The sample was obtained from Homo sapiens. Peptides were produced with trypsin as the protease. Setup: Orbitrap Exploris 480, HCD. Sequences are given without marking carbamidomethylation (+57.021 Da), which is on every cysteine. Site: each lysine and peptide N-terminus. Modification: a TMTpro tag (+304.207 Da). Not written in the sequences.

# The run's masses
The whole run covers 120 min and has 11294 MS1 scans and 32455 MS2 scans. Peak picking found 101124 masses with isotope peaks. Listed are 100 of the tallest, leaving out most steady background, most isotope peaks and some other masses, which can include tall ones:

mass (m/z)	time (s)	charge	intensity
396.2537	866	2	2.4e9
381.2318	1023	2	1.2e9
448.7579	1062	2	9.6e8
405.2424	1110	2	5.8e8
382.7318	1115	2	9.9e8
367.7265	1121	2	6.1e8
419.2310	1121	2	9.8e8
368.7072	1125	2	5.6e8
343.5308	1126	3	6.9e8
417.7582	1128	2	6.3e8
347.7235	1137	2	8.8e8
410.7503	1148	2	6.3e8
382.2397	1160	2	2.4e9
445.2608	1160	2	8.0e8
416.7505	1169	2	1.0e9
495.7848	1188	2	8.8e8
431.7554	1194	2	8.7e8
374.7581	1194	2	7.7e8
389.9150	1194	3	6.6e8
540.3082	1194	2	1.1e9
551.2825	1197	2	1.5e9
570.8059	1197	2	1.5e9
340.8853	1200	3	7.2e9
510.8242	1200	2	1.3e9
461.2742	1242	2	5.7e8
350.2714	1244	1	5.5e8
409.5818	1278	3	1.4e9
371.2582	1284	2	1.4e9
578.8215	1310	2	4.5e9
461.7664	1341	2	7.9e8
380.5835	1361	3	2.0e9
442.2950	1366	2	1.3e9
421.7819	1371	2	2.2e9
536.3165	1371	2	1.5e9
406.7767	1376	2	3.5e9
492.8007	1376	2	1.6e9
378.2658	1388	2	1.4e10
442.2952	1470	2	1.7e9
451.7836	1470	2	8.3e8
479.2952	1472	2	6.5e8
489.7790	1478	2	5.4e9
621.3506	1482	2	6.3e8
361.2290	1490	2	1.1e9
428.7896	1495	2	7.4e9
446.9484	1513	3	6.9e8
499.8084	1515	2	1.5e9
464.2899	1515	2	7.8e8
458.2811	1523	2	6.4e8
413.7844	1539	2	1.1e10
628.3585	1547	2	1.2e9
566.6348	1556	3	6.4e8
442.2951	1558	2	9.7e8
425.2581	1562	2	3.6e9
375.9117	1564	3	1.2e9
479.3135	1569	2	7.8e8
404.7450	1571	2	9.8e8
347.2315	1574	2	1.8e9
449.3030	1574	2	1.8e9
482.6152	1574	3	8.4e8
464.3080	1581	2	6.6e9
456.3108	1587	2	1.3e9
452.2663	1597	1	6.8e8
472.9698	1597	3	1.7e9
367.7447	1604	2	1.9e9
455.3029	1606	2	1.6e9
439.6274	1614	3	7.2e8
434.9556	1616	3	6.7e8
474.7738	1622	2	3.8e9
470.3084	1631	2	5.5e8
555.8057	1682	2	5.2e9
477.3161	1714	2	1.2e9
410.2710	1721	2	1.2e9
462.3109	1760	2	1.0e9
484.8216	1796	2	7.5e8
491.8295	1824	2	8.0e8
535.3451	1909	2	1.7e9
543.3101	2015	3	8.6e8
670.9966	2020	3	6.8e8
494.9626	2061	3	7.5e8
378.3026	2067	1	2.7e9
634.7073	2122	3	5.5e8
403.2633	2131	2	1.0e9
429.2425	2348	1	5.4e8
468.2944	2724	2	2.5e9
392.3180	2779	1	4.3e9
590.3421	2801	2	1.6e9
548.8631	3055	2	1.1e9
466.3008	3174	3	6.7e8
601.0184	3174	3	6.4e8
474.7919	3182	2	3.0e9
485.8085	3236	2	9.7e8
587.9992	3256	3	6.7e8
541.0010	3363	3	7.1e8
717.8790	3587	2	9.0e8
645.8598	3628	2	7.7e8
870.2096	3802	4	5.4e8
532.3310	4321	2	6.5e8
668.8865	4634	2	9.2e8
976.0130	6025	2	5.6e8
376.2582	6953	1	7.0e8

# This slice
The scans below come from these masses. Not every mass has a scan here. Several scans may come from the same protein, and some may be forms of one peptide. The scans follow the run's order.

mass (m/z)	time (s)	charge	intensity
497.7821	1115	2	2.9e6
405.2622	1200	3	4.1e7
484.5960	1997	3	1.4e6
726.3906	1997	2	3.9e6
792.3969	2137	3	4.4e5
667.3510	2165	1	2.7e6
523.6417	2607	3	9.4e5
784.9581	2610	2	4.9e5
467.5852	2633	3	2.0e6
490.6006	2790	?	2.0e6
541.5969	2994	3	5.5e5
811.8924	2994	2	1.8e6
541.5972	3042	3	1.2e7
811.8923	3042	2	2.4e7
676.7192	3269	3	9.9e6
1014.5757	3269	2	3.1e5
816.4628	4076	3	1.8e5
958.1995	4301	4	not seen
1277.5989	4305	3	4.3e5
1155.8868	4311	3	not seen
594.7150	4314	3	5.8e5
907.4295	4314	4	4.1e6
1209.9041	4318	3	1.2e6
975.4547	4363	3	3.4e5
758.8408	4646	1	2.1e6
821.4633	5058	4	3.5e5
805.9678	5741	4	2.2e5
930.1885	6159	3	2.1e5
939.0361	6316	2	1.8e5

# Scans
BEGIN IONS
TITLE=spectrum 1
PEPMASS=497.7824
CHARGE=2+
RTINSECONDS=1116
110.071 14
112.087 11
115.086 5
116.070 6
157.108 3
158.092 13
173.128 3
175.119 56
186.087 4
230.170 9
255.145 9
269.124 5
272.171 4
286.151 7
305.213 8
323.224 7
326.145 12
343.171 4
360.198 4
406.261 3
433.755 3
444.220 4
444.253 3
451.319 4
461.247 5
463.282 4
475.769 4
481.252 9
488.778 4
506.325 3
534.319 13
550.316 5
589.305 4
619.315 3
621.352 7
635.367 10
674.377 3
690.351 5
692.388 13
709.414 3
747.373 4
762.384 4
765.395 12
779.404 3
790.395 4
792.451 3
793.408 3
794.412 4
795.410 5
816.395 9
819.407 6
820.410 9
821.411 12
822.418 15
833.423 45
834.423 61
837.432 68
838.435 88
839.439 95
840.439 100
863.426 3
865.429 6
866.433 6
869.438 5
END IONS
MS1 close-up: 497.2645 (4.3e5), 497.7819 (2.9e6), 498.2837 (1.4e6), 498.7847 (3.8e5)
Fragment ions: 175.119 y1 | 534.319 b3 | 692.388 b5 | 158.092 y1-NH3 | 112.087 Imm-R-NH3 | 635.367 b4 | 305.213 tag ion | 286.151 y2-NH3 | 461.247 y4 | 589.305 y6 | 463.282 b2 | 343.171 y3-NH3 | 488.778 precursor-H2O^2+ | 444.220 y4-NH3 | 360.198 y3 | 406.261 b1 | 674.377 b5-H2O | 506.325 a3 | 157.108 y1-H2O
ID: TGATGQR, probability 85%
Protein: Kinesin-like protein KIF3A (KIF3A, Q9Y496)

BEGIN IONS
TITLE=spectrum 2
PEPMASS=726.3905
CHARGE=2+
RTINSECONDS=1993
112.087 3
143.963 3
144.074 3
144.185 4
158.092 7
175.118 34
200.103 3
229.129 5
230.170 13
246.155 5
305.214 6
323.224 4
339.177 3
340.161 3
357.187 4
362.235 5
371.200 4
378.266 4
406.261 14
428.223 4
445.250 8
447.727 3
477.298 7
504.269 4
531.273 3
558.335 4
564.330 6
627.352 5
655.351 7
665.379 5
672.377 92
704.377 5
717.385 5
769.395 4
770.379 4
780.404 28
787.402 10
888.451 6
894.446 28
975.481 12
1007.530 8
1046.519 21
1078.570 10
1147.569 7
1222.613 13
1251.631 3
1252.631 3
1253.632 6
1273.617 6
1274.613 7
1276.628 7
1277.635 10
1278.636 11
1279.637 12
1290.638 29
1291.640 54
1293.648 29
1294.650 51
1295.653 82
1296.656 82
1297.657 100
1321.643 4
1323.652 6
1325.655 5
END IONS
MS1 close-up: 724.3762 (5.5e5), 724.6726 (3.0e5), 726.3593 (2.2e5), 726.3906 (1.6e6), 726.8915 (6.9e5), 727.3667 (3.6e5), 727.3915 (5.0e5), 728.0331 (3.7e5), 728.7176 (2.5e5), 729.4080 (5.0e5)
Fragment ions: 672.377 y6 | 175.118 y1 | 780.404 b5 | 894.446 b6 | 1046.519 y10 | 406.261 b1 | 975.481 y9 | 1078.570 b8 | 787.402 y7 | 1007.530 b7 | 445.250 y4 | 477.298 b2 | 158.092 y1-NH3 | 655.351 y6-NH3 | 564.330 b3 | 888.451 y8 | 305.214 tag ion | 665.379 b4 | 717.385 precursor-H2O^2+ | 229.129 y2-NH3 | 246.155 y2 | 357.187 y3-NH3 | 770.379 y7-NH3 | 558.335 y5 | 428.223 y4-NH3 | 378.266 a1 | 112.087 Imm-R-NH3
ID: TASTN[Deamidated]NIAQAR, probability 99%
Protein: Guanine nucleotide-binding protein G(I)/G(S)/G(O) subunit gamma-12 (GNG12, Q9UBI6)

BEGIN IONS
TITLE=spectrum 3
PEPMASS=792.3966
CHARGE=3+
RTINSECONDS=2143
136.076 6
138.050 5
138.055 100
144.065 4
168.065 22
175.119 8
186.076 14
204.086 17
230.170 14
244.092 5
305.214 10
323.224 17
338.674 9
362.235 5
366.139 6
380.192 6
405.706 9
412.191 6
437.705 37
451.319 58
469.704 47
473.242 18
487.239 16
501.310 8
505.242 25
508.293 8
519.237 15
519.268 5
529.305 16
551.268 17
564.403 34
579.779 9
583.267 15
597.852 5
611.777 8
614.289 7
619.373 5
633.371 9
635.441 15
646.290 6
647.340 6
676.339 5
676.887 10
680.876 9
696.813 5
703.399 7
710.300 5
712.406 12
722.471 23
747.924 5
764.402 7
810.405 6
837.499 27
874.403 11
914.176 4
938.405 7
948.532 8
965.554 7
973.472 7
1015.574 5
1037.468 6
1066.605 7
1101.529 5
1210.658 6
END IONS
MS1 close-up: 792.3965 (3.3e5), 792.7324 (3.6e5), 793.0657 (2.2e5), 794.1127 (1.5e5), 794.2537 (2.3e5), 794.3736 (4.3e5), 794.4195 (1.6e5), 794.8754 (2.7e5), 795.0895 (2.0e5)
Fragment ions: 451.319 y1 | 469.704 b5^2+ | 564.403 y2 | 837.499 y5 | 722.471 y4 | 529.305 b2 | 635.441 y3 | 583.267 b7^2+ | 519.237 b6^2+ | 874.403 b5-CH4SO | 305.214 tag ion | 338.674 b3^2+ | 501.310 a2 | 611.777 b8^2+ | 948.532 y6-NH3 | 938.405 b5 | 965.554 y6 | 973.472 b6-CH4SO | 1066.605 y7 | 412.191 b4^2+ | 646.290 b9-H2O^2+ | 1037.468 b6 | 1210.658 y9 | 244.092 internal QD | 676.339 b3 | 1101.529 b7-CH4SO | 696.813 b10-H2O^2+
ID: SHM[Oxidation]M[Oxidation]DVQGSTQDSAIK, probability 99%
Protein: Protein disulfide-isomerase A4 (PDIA4, P13667)

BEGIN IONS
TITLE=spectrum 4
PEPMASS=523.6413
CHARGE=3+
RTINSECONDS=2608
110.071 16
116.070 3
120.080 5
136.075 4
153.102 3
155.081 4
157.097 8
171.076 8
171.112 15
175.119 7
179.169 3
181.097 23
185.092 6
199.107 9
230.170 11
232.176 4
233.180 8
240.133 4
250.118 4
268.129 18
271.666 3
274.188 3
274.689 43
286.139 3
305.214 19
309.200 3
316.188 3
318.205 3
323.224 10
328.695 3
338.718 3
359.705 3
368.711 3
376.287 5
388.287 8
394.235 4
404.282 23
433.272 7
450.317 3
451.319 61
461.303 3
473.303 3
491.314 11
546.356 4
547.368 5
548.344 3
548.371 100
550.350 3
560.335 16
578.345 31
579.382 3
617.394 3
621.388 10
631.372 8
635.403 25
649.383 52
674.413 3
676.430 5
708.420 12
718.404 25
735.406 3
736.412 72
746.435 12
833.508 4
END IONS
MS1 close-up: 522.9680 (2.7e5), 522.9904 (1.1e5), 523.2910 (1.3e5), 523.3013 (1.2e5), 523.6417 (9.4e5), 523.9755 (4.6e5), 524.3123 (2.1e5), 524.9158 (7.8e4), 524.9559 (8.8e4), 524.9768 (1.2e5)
Fragment ions: 548.371 y2 | 736.412 b5 | 451.319 y1 | 649.383 b4 | 274.689 y2^2+ | 578.345 b3 | 718.404 b5-H2O | 635.403 y3 | 404.282 b1 | 181.097 internal PT-H2O | 305.214 tag ion | 268.129 internal SPT-H2O | 560.335 b3-H2O | 171.112 internal PT-CO | 708.420 a5 | 491.314 b2 | 621.388 a4 | 199.107 internal PT | 157.097 internal SP-CO | 631.372 b4-H2O | 185.092 internal SP | 376.287 a1 | 833.508 y5 | 318.205 y3^2+ | 309.200 y3-H2O^2+ | 473.303 b2-H2O | 550.350 a3 | 617.394 y3-H2O | 286.139 internal SPT
ID: VSSASPTSPK, probability 99%
Protein: Immunoglobulin alpha-2 heavy chain (P0DOX2)

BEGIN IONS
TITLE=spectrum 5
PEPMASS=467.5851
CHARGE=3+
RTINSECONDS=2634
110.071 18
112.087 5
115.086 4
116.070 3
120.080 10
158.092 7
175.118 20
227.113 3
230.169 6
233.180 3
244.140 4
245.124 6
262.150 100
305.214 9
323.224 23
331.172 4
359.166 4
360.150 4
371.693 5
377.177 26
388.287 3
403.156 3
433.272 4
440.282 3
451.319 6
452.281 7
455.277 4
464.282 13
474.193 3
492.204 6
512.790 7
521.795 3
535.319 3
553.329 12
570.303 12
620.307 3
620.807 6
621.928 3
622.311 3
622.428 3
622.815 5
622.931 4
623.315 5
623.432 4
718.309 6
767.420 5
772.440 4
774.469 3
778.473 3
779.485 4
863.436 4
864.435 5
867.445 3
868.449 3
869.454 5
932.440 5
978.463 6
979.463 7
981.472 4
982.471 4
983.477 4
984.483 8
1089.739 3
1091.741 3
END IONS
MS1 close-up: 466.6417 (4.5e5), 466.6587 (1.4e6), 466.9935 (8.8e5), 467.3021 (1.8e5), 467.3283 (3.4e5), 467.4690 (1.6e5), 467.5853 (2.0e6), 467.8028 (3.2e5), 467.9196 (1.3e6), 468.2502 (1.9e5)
Fragment ions: 262.150 y2 | 377.177 y3 | 175.118 y1 | 553.329 b2 | 570.303 b7^2+ | 120.080 Imm-F | 305.214 tag ion | 512.790 b6^2+ | 452.281 b1 | 158.092 y1-NH3 | 492.204 y4 | 245.124 y2-NH3 | 718.309 y6-NH3 | 932.440 y8-NH3 | 112.087 Imm-R-NH3 | 455.277 b5^2+ | 360.150 y3-NH3 | 244.140 y2-H2O | 359.166 y3-H2O | 474.193 y4-H2O | 535.319 b2-H2O
ID: FTISRDDSR, probability 99%
Protein: Immunoglobulin alpha-2 heavy chain (P0DOX2)

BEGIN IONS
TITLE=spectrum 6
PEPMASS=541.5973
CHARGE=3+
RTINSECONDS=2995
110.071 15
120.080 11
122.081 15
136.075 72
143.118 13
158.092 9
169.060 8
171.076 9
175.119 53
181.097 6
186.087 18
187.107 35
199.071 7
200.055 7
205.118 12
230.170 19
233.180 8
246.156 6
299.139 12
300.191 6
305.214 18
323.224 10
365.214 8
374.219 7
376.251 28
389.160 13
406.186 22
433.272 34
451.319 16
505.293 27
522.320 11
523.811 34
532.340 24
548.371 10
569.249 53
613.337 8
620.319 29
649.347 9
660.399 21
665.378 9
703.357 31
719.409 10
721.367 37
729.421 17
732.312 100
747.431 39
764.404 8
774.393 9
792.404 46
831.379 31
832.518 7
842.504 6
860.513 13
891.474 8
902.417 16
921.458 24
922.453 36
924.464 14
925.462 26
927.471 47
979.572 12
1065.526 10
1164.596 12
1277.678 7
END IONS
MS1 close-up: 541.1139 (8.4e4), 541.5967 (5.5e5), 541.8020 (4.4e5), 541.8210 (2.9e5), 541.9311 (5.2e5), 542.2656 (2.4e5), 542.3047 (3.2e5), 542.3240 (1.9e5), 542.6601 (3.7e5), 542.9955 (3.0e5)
Fragment ions: 732.312 y5 | 136.075 Imm-Y | 569.249 y4 | 175.119 y1 | 792.404 b5 | 721.367 b4 | 831.379 y6 | 703.357 b4-H2O | 620.319 b3 | 376.251 b1 | 505.293 b2 | 406.186 y3 | 305.214 tag ion | 902.417 y7 | 389.160 y3-NH3 | 158.092 y1-NH3 | 774.393 b5-H2O | 891.474 b6 | 764.404 a5 | 246.156 y2
ID: AEDTAVYYCAR, probability 99%
Protein: Immunoglobulin alpha-2 heavy chain (P0DOX2) (or a close relative)

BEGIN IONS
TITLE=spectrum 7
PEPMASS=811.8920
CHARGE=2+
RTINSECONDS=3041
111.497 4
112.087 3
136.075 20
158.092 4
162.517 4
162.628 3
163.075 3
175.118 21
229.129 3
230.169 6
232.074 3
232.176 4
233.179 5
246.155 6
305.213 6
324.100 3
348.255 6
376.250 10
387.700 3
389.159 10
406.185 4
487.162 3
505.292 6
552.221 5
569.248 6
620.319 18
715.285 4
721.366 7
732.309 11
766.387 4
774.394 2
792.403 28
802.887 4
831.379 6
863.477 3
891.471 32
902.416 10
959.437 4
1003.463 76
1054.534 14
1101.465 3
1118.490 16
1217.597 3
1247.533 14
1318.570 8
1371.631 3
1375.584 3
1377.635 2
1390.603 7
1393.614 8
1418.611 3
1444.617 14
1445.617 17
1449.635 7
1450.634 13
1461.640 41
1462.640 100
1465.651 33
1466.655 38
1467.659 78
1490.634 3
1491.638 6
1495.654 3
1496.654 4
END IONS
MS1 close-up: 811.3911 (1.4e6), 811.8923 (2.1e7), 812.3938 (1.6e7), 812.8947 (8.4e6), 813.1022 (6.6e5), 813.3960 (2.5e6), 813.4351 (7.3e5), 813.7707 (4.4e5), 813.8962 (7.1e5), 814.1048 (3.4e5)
The same neutral mass as scan 6, at another charge. Shared peaks include that scan's b6, y1, y2, y3, y4, y5, y6 and y7.
Fragment ions: 1003.463 y8 | 891.471 b6 | 792.403 b5 | 175.118 y1 | 136.075 Imm-Y | 620.319 b3 | 1118.490 y9 | 1247.533 y10 | 1054.534 b7 | 732.309 y5 | 376.250 b1 | 902.416 y7 | 389.159 y3-NH3 | 721.366 b4 | 569.248 y4 | 305.213 tag ion | 348.255 a1 | 246.155 y2 | 505.292 b2 | 831.379 y6 | 552.221 y4-NH3 | 406.185 y3 | 802.887 precursor-H2O^2+ | 715.285 y5-NH3 | 158.092 y1-NH3 | 1217.597 b8 | 324.100 internal YC | 229.129 y2-NH3 | 232.074 internal CA | 863.477 a6 | 487.162 internal YYC | 112.087 Imm-R-NH3 | 1101.465 y9-NH3 | 774.394 b5-H2O | 1377.635 b9
ID: AEDTAVYYCAR, probability 99%
Protein: Immunoglobulin alpha-2 heavy chain (P0DOX2) (or a close relative)

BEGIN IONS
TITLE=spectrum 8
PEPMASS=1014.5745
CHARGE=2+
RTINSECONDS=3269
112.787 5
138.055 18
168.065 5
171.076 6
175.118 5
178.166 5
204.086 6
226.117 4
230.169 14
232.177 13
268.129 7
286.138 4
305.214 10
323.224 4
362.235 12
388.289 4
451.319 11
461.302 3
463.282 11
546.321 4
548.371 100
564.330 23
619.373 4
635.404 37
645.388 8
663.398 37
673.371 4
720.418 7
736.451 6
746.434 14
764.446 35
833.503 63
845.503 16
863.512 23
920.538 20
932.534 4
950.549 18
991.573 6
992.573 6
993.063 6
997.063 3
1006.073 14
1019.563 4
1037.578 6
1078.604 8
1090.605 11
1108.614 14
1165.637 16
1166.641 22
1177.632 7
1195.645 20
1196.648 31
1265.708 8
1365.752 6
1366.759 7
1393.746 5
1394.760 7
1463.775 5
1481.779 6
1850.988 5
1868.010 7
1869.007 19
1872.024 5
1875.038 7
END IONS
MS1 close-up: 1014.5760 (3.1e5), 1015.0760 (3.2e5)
Compared with scan 4, this peptide measures about 459.23 Da heavier. The peaks in common include scan 4's y1, y2, y3 and y5. Moved by the same mass: scan 4's b1 to 863.512 (b6 here), b2 to 950.549 (b7 here), b3 to 1037.578 (b8 here), b4 to 1108.614 (b9 here), b5 to 1195.645 (b10 here).
Fragment ions: 548.371 y2 | 833.503 y5 | 635.404 y3 | 663.398 b4 | 764.446 b5 | 564.330 b3 | 863.512 b6 | 1166.641 y9 isotope | 920.538 y6 | 1195.645 b10 | 950.549 b7 | 1165.637 y9 | 845.503 b6-H2O | 746.434 b5-H2O | 1108.614 b9 | 362.235 b1 | 451.319 y1 | 463.282 b2 | 1090.605 b9-H2O | 305.214 tag ion | 1078.604 y8 | 645.388 b4-H2O | 1366.759 y11 isotope | 1177.632 b10-H2O | 1394.760 b12 isotope | 268.129 internal SPT-H2O | 1037.578 b8 | 736.451 y4 | 1365.752 y11 | 992.573 y7 isotope | 991.573 y7 | 1393.746 b12 | 932.534 b7-H2O | 1019.563 b8-H2O | 546.321 b3-H2O | 286.138 internal SPT
ID: GTTVTVSSASPTSPK, probability 99%
Protein: Immunoglobulin alpha-2 heavy chain (P0DOX2)

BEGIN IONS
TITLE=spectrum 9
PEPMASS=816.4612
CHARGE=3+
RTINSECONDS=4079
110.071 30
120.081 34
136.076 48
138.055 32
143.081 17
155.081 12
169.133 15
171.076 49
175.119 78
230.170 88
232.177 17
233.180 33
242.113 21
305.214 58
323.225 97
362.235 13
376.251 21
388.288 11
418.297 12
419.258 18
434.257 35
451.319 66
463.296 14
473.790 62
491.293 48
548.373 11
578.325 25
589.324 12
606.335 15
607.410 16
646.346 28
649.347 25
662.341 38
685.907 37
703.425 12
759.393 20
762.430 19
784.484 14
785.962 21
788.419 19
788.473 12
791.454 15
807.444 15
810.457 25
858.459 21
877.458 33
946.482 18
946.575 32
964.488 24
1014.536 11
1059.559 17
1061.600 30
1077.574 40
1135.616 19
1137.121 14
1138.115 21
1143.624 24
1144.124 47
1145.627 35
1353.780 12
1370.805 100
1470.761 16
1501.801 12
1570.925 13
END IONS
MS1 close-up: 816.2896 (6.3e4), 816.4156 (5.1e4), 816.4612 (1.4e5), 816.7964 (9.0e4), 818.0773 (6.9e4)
Fragment ions: none made
ID: not identified

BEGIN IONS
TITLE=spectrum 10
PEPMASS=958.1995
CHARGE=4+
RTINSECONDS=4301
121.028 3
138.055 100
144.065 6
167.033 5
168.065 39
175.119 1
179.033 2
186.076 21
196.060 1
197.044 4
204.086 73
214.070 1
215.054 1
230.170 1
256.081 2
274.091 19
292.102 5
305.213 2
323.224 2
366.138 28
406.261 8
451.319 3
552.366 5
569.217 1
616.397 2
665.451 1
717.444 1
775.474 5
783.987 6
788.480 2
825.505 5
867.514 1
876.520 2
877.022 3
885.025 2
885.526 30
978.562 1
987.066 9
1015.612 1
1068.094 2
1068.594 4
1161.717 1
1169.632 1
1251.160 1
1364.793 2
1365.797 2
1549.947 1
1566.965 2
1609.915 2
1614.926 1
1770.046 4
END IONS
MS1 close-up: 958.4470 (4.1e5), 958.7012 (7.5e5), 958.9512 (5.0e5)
Fragment ions: 138.055 oxonium HexNAc fragment | 204.086 oxonium HexNAc | 168.065 oxonium HexNAc-2H2O | 885.526 Y1^2+ | 366.138 oxonium HexHexNAc | 186.076 oxonium HexNAc-H2O | 274.091 oxonium NeuAc-H2O | 987.066 Y2^2+ | 406.261 b1 | 783.987 Y0^2+ | 144.065 oxonium HexNAc fragment | 552.366 y2 | 292.102 oxonium NeuAc | 1770.046 Y1 | 1068.594 Y3^2+ isotope | 451.319 y1 | 1566.965 Y0 | 616.397 b3 | 1068.094 Y3^2+ | 305.213 tag ion | 788.480 b5 | 1161.717 y8 | 665.451 y3 | 717.444 b4 | 1015.612 b7
ID: TPLTANITK with an N-glycan of about 2263 Da, composition not settled, probability 90%
Protein: Immunoglobulin alpha-2 heavy chain (P0DOX2) (or a close relative)

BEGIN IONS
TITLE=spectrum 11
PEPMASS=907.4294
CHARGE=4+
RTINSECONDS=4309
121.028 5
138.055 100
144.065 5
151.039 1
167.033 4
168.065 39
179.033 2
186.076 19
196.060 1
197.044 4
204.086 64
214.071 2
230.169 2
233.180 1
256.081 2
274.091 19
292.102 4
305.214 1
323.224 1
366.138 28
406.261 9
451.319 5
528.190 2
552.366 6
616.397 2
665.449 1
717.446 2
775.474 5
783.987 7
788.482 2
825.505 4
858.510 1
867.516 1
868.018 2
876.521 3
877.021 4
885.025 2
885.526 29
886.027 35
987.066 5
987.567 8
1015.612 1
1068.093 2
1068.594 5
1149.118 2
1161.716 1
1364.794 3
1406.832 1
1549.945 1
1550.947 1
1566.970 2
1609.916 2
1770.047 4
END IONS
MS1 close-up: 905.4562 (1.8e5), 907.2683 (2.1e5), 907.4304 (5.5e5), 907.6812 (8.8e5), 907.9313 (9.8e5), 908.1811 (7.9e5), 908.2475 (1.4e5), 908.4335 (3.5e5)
Fragment ions: 138.055 oxonium HexNAc fragment | 204.086 oxonium HexNAc | 168.065 oxonium HexNAc-2H2O | 886.027 Y1^2+ isotope | 885.526 Y1^2+ | 366.138 oxonium HexHexNAc | 186.076 oxonium HexNAc-H2O | 274.091 oxonium NeuAc-H2O | 406.261 b1 | 987.567 Y2^2+ isotope | 783.987 Y0^2+ | 552.366 y2 | 987.066 Y2^2+ | 144.065 oxonium HexNAc fragment | 1068.594 Y3^2+ isotope | 451.319 y1 | 1770.047 Y1 | 292.102 oxonium NeuAc | 1068.093 Y3^2+ | 1566.970 Y0 | 1149.118 Y4^2+ | 616.397 b3 | 528.190 oxonium Hex2HexNAc | 788.482 b5 | 717.446 b4 | 665.449 y3 | 1161.716 y8 | 1015.612 b7 | 305.214 tag ion
ID: TPLTANITK, glycosylated (about 2060 Da of glycan, composition uncertain), probability 90%
Protein: Immunoglobulin alpha-2 heavy chain (P0DOX2) (or a close relative)

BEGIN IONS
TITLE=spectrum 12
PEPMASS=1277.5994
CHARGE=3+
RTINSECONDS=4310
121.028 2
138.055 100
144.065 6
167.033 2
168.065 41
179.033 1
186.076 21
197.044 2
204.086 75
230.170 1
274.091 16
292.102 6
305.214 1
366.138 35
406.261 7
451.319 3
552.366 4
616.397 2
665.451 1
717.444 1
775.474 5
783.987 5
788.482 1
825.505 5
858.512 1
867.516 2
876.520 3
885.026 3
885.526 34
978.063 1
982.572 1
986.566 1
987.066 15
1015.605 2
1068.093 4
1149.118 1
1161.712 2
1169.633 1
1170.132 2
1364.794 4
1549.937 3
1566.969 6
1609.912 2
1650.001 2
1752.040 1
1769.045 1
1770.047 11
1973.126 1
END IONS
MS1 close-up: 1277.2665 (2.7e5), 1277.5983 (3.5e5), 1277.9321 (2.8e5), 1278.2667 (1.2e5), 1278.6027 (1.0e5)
Fragment ions: 138.055 oxonium HexNAc fragment | 204.086 oxonium HexNAc | 168.065 oxonium HexNAc-2H2O | 366.138 oxonium HexHexNAc | 885.526 Y1^2+ | 186.076 oxonium HexNAc-H2O | 987.066 Y2^2+ | 1770.047 Y1 | 406.261 b1 | 144.065 oxonium HexNAc fragment | 1566.969 Y0 | 783.987 Y0^2+ | 552.366 y2 | 1068.093 Y3^2+ | 451.319 y1 | 616.397 b3 | 1161.712 y8 | 1015.605 b7 | 665.451 y3 | 1149.118 Y4^2+ | 788.482 b5 | 305.214 tag ion | 717.444 b4 | 1973.126 Y2
ID: TPLTANITK plus an N-glycan near 2264 Da; its composition is open, probability 90%
Protein: Immunoglobulin alpha-2 heavy chain (P0DOX2) (or a close relative)

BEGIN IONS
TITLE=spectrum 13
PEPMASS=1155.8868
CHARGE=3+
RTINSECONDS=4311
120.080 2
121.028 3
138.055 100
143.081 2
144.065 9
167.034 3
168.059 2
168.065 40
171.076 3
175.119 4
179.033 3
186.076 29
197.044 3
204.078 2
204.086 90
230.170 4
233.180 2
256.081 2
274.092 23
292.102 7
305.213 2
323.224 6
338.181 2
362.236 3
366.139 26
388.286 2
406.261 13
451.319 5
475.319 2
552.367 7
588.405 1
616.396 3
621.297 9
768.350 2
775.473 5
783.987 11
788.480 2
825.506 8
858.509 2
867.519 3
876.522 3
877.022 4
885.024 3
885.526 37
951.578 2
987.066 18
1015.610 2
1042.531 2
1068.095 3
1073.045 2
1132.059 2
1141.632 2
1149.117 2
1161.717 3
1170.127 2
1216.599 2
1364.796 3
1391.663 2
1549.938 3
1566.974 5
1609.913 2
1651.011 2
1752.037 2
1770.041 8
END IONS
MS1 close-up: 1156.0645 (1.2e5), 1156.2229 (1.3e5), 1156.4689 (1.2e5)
Fragment ions: 138.055 oxonium HexNAc fragment | 204.086 oxonium HexNAc | 168.065 oxonium HexNAc-2H2O | 885.526 Y1^2+ | 186.076 oxonium HexNAc-H2O | 366.139 oxonium HexHexNAc | 987.066 Y2^2+ | 406.261 b1 | 783.987 Y0^2+ | 144.065 oxonium HexNAc fragment | 1770.041 Y1 | 552.367 y2 | 1566.974 Y0 | 451.319 y1 | 1068.095 Y3^2+ | 1161.717 y8 | 616.396 b3 | 1015.610 b7 | 305.213 tag ion | 1149.117 Y4^2+ | 475.319 a2 | 788.480 b5 | 951.578 y6 | 588.405 a3
ID: TPLTANITK carrying about 1899 Da of N-glycan of unsettled composition, probability 90%
Protein: Immunoglobulin alpha-2 heavy chain (P0DOX2) (or a close relative)

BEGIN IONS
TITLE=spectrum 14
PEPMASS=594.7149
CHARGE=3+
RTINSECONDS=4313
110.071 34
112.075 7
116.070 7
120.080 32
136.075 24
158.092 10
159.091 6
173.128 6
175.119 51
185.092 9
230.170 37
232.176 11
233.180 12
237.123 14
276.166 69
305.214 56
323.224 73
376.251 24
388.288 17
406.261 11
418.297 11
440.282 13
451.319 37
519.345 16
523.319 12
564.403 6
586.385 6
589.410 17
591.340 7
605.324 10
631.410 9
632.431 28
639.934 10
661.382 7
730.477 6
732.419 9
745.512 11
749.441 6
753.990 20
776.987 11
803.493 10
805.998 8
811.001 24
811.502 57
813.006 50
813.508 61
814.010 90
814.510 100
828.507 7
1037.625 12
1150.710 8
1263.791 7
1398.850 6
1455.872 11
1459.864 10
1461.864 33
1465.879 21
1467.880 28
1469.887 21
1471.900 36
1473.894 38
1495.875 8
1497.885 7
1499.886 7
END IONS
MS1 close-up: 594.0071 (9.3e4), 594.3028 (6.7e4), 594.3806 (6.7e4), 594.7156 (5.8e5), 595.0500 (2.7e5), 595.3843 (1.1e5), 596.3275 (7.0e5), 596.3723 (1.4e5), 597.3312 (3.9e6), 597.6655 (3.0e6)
Fragment ions: 276.166 y2 | 305.214 tag ion | 175.119 y1 | 632.431 b3 | 753.990 b8^2+ | 589.410 b5^2+ | 519.345 b2 | 1037.625 y6 | 745.512 b4 | 406.261 b1 | 158.092 y1-NH3 | 639.934 b6^2+ | 605.324 y5 | 1150.710 y7 | 1263.791 y8
ID: TLLIKTVETR, probability 99%
Protein: Vimentin (VIM, P08670)

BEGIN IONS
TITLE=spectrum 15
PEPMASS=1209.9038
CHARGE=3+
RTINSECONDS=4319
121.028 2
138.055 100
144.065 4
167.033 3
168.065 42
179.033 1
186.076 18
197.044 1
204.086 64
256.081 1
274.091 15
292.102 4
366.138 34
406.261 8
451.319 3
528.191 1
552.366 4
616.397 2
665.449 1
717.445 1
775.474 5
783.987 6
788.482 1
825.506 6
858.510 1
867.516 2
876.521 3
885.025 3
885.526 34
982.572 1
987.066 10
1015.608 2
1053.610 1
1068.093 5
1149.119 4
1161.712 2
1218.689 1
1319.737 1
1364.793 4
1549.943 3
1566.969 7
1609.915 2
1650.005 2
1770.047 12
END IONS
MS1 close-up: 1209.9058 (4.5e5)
Fragment ions: 138.055 oxonium HexNAc fragment | 204.086 oxonium HexNAc | 168.065 oxonium HexNAc-2H2O | 366.138 oxonium HexHexNAc | 885.526 Y1^2+ | 186.076 oxonium HexNAc-H2O | 1770.047 Y1 | 987.066 Y2^2+ | 406.261 b1 | 1566.969 Y0 | 783.987 Y0^2+ | 1068.093 Y3^2+ | 552.366 y2 | 144.065 oxonium HexNAc fragment | 1149.119 Y4^2+ | 451.319 y1 | 616.397 b3 | 1015.608 b7 | 1161.712 y8 | 788.482 b5 | 717.445 b4 | 665.449 y3 | 528.191 oxonium Hex2HexNAc
ID: TPLTANITK carrying about 2061 Da of N-glycan of unsettled composition, probability 90%
Protein: Immunoglobulin alpha-2 heavy chain (P0DOX2) (or a close relative)

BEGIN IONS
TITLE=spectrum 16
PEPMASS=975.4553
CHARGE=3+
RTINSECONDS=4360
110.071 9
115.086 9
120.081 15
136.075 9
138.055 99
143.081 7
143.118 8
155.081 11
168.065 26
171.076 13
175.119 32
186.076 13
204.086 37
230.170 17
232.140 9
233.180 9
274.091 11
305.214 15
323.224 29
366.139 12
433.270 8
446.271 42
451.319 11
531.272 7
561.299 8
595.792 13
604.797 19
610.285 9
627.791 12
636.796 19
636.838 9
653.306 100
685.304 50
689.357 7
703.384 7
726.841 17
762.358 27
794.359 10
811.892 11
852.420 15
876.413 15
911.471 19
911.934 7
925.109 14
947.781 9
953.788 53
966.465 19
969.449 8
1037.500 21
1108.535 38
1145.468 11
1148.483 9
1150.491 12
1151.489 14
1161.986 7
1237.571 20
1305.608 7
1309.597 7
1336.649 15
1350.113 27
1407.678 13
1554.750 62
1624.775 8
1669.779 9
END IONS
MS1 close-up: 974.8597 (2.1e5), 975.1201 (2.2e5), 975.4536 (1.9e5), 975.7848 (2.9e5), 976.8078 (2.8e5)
Fragment ions: 1554.750 y14 | 953.788 precursor-CH4SO^3+ | 685.304 b8^2+ | 446.271 y4 | 1108.535 y10 | 175.119 y1 | 1037.500 y9 | 1237.571 y11 | 966.465 y8 | 305.214 tag ion | 120.081 Imm-F | 1336.649 y12 | 852.420 y7 | 1407.678 y13 | 627.791 b7^2+ | 794.359 b10^2+ | 232.140 y2 | 136.075 Imm-Y | 1669.779 y15 | 610.285 y11-H2O^2+ | 561.299 y5 | 433.270 b1 | 969.449 precursor-NH3^3+ | 689.357 y6 | 1305.608 b8-CH4SO | 703.384 b3-NH3
ID: QMREM[Oxidation]EEN[Deamidated]FAVEAANYQDTIGR via the M+1 peak, probability 90%
Protein: Vimentin (VIM, P08670)

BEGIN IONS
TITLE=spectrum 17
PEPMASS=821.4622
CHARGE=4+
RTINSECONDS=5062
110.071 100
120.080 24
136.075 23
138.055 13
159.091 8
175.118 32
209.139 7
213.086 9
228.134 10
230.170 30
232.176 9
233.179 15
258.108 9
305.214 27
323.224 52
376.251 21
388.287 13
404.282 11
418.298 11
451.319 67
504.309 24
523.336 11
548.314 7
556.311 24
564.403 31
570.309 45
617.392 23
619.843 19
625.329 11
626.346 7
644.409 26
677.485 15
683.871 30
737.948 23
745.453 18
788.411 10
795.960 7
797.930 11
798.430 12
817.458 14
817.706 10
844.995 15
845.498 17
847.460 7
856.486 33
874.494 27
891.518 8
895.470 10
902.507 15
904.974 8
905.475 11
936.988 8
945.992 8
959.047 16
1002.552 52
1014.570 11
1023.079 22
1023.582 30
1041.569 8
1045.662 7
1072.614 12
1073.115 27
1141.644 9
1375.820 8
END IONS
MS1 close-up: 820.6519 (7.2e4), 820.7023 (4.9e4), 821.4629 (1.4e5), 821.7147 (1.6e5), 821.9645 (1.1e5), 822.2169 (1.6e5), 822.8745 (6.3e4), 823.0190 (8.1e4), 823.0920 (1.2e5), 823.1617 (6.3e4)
Fragment ions: 110.071 Imm-H | 1002.552 b6 | 570.309 b7^2+ | 856.486 y8 | 175.118 y1 | 1023.582 y16^2+ isotope | 683.871 b9^2+ | 874.494 b5 | 305.214 tag ion | 1073.115 y17^2+ isotope | 644.409 y6 | 504.309 b2 | 737.948 y11^2+ | 617.392 b3 | 1023.079 y16^2+ | 376.251 b1 | 619.843 b8^2+ | 745.453 b4 | 845.498 y13^2+ isotope | 959.047 y15^2+ | 844.995 y13^2+ | 902.507 y14^2+ | 798.430 b11^2+ isotope | 1072.614 y17^2+ | 905.475 b13^2+ isotope | 1014.570 y16-NH3^2+ | 797.930 b11^2+ | 228.134 internal VQ | 213.086 internal PD | 258.108 internal QE | 904.974 b13^2+ | 1375.820 y10 | 945.992 b14-NH3^2+ | 847.460 b12^2+
ID: AQIQEQHVQIDVDVSKPDLTAALR, probability 99%
Protein: Vimentin (VIM, P08670)

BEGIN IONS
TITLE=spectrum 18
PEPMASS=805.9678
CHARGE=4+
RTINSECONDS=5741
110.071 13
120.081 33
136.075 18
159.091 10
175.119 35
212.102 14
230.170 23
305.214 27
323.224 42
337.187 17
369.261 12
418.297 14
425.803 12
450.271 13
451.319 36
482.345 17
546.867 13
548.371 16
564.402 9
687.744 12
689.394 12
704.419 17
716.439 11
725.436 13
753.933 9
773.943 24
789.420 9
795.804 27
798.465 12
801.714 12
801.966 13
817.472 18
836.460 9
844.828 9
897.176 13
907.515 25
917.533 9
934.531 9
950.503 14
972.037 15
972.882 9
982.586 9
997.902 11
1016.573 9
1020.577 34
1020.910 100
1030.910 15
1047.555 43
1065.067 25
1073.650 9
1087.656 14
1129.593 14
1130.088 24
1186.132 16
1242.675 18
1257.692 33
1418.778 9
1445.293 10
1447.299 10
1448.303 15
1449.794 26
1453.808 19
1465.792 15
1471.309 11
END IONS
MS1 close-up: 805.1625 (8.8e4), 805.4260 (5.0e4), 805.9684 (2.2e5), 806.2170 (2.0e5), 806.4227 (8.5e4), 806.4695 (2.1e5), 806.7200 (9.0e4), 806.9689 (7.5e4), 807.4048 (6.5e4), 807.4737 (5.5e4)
Fragment ions: 1047.555 y9 | 175.119 y1 | 120.081 Imm-F | 1257.692 y11 | 795.804 b16^3+ | 305.214 tag ion | 907.515 y16^2+ | 1065.067 y19^2+ | 1130.088 y20^2+ isotope | 817.472 b9-NH3^2+ | 1242.675 y22^2+ | 704.419 b7^2+ | 482.345 b3^2+ | 1186.132 y21^2+ | 972.037 y17^2+ | 950.503 y8 | 1087.656 b14^2+ | 1129.593 y20^2+ | 212.102 internal PN | 801.966 precursor-NH3^4+ isotope | 546.867 b4^2+ | 725.436 b14^3+ | 425.803 b2^2+ | 369.261 b1^2+ | 801.714 precursor-NH3^4+ | 687.744 b13^3+ | 689.394 y6 | 836.460 y7 | 982.586 b12^2+ | 844.828 b17^3+ | 917.533 b11-NH3^2+
ID: KLLEGEESRISLPLPNFSSLNLR, probability 99%
Protein: Vimentin (VIM, P08670)

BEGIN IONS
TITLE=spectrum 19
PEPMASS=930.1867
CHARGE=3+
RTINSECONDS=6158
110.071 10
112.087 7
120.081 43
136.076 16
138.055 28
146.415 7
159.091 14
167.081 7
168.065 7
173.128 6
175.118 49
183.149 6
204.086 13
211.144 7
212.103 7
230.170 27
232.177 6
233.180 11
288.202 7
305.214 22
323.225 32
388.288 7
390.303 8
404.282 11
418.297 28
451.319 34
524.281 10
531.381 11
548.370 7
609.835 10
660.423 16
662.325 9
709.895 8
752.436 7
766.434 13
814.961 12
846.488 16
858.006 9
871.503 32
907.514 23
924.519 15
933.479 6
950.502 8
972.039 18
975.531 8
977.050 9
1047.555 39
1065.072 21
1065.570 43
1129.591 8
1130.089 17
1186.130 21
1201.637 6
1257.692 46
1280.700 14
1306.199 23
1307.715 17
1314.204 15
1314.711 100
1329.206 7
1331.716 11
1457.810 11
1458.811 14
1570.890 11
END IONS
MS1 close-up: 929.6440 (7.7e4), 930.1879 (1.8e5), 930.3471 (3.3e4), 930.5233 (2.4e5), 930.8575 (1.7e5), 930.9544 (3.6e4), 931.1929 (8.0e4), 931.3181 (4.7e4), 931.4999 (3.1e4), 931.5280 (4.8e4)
Compared with scan 18, this peptide measures about 432.30 Da lighter. Shared peaks include scan 18's y8, y9, y11, y16^2+, y17^2+, y19^2+, y20^2+ and y21^2+. Moved by the same mass, divided by the ion's charge: scan 18's b12^2+ to 766.434 (b11^2+ here), b14^2+ to 871.503 (b13^2+ here).
Fragment ions: 1314.711 b9-NH3 | 175.118 y1 | 1257.692 y11 | 1065.570 y19^2+ isotope | 120.081 Imm-F | 1047.555 y9 | 871.503 b13^2+ | 418.297 b1 | 907.514 y16^2+ | 305.214 tag ion | 1065.072 y19^2+ | 1186.130 y21^2+ | 972.039 y17^2+ | 1130.089 y20^2+ isotope | 1307.715 b21^2+ | 846.488 b5 | 660.423 b3 | 924.519 precursor-NH3^3+ | 1458.811 y13 isotope | 766.434 b11^2+ | 814.961 b12^2+ | 531.381 b2 | 1457.810 y13 | 1570.890 y14 | 609.835 b8^2+ | 524.281 y9^2+ | 977.050 b15^2+ | 950.502 y8 | 975.531 b6 | 709.895 b10^2+ | 390.303 a1 | 1129.591 y20^2+ | 112.087 Imm-R-NH3 | 288.202 y2 | 212.103 internal PN | 211.144 internal LP | 183.149 internal LP-CO | 1201.637 b8-NH3 | 933.479 y8-NH3
ID: LLEGEESRISLPLPNFSSLNLR, probability 99%
Protein: Vimentin (VIM, P08670)

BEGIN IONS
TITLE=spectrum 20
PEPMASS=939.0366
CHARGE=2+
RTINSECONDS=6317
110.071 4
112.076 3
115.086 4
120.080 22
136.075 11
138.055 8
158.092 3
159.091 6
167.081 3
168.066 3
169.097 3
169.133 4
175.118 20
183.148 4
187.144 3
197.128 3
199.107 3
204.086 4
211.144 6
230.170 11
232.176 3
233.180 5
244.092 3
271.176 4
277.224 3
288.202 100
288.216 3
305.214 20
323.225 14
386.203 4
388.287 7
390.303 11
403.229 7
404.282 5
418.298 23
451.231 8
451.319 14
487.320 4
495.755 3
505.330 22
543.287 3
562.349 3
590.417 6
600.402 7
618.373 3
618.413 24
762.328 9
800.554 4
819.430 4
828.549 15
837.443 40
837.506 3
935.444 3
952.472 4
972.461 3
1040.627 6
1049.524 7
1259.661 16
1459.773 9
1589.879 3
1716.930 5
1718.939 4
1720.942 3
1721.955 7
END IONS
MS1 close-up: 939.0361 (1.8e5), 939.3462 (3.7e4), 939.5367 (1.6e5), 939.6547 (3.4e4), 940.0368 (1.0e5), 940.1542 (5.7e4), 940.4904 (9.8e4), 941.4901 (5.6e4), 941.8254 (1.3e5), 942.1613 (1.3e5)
Compared with scan 19, the neutral mass is about 911.48 Da lighter. Shared peaks include that scan's b1, y1 and y2.
Fragment ions: 288.202 y2 | 837.443 y7 | 618.413 b3 | 418.298 b1 | 505.330 b2 | 120.080 Imm-F | 175.118 y1 | 305.214 tag ion | 1259.661 y11 | 828.549 b5 | 390.303 a1 | 1459.773 y13 | 403.229 y3 | 1049.524 y9 | 600.402 b3-H2O | 590.417 a3 | 211.144 internal LP | 1040.627 b7 | 800.554 a5 | 271.176 y2-NH3 | 487.320 b2-H2O | 386.203 y3-NH3 | 952.472 y8 | 819.430 y7-H2O | 183.148 internal LP-CO | 158.092 y1-NH3 | 1589.879 b12 | 935.444 y8-NH3
ID: ISLPLPN[Deamidated]FSSLN[Deamidated]LR, probability 99%
Protein: Vimentin (VIM, P08670)

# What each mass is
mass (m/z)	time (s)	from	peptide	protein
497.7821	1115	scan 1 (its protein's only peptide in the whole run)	TGATGQR	KIF3A (rests on one peptide)
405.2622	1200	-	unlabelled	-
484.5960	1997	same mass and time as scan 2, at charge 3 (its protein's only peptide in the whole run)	TASTN[Deamidated]NIAQAR	GNG12 (rests on one peptide)
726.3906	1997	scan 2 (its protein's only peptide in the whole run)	TASTN[Deamidated]NIAQAR	GNG12 (rests on one peptide)
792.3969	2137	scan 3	SHM[Oxidation]M[Oxidation]DVQGSTQDSAIK	PDIA4
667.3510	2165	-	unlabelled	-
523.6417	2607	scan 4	VSSASPTSPK	Immunoglobulin alpha-2 heavy chain (P0DOX2)
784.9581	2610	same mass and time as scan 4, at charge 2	VSSASPTSPK	Immunoglobulin alpha-2 heavy chain (P0DOX2)
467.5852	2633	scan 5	FTISRDDSR	Immunoglobulin alpha-2 heavy chain (P0DOX2)
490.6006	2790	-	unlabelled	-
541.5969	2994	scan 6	AEDTAVYYCAR	Immunoglobulin alpha-2 heavy chain (P0DOX2) (or a close relative)
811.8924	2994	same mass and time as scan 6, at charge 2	AEDTAVYYCAR	Immunoglobulin alpha-2 heavy chain (P0DOX2) (or a close relative)
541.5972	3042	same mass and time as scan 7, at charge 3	AEDTAVYYCAR	Immunoglobulin alpha-2 heavy chain (P0DOX2) (or a close relative)
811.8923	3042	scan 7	AEDTAVYYCAR	Immunoglobulin alpha-2 heavy chain (P0DOX2) (or a close relative)
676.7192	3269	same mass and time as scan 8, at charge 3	GTTVTVSSASPTSPK	Immunoglobulin alpha-2 heavy chain (P0DOX2)
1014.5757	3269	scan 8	GTTVTVSSASPTSPK	Immunoglobulin alpha-2 heavy chain (P0DOX2)
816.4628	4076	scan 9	unlabelled	-
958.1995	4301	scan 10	TPLTANITK carrying about 2263 Da of N-glycan of unsettled composition	Immunoglobulin alpha-2 heavy chain (P0DOX2) (or a close relative)
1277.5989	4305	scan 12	TPLTANITK with an N-glycan of about 2264 Da, composition not settled	Immunoglobulin alpha-2 heavy chain (P0DOX2) (or a close relative)
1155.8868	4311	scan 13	TPLTANITK with an N-glycan of about 1899 Da, composition not settled	Immunoglobulin alpha-2 heavy chain (P0DOX2) (or a close relative)
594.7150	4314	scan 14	TLLIKTVETR	VIM
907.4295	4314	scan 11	TPLTANITK plus an N-glycan near 2060 Da; its composition is open	Immunoglobulin alpha-2 heavy chain (P0DOX2) (or a close relative)
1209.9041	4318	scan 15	TPLTANITK plus an N-glycan near 2061 Da; its composition is open	Immunoglobulin alpha-2 heavy chain (P0DOX2) (or a close relative)
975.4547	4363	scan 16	QMREM[Oxidation]EEN[Deamidated]FAVEAANYQDTIGR via the M+1 peak	VIM
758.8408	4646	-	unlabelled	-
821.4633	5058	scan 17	AQIQEQHVQIDVDVSKPDLTAALR	VIM
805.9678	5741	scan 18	KLLEGEESRISLPLPNFSSLNLR	VIM
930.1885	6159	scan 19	LLEGEESRISLPLPNFSSLNLR	VIM
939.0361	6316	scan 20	ISLPLPN[Deamidated]FSSLN[Deamidated]LR	VIM

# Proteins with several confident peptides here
- Scans 4, 5, 6, 7, 8, 10, 11, 12, 13 and 15: 5 peptides of Immunoglobulin alpha-2 heavy chain (P0DOX2). These scans cover residues 67-75, 87-97, 108-122 and 315-323 of its 455 residues. 2 of the peptides could also come from a close relative.
- Scans 14, 16, 17, 18, 19 and 20: 6 peptides of Vimentin (VIM, P08670). These scans cover residues 247-270, 343-364, 402-424 and 441-450 of its 466 residues.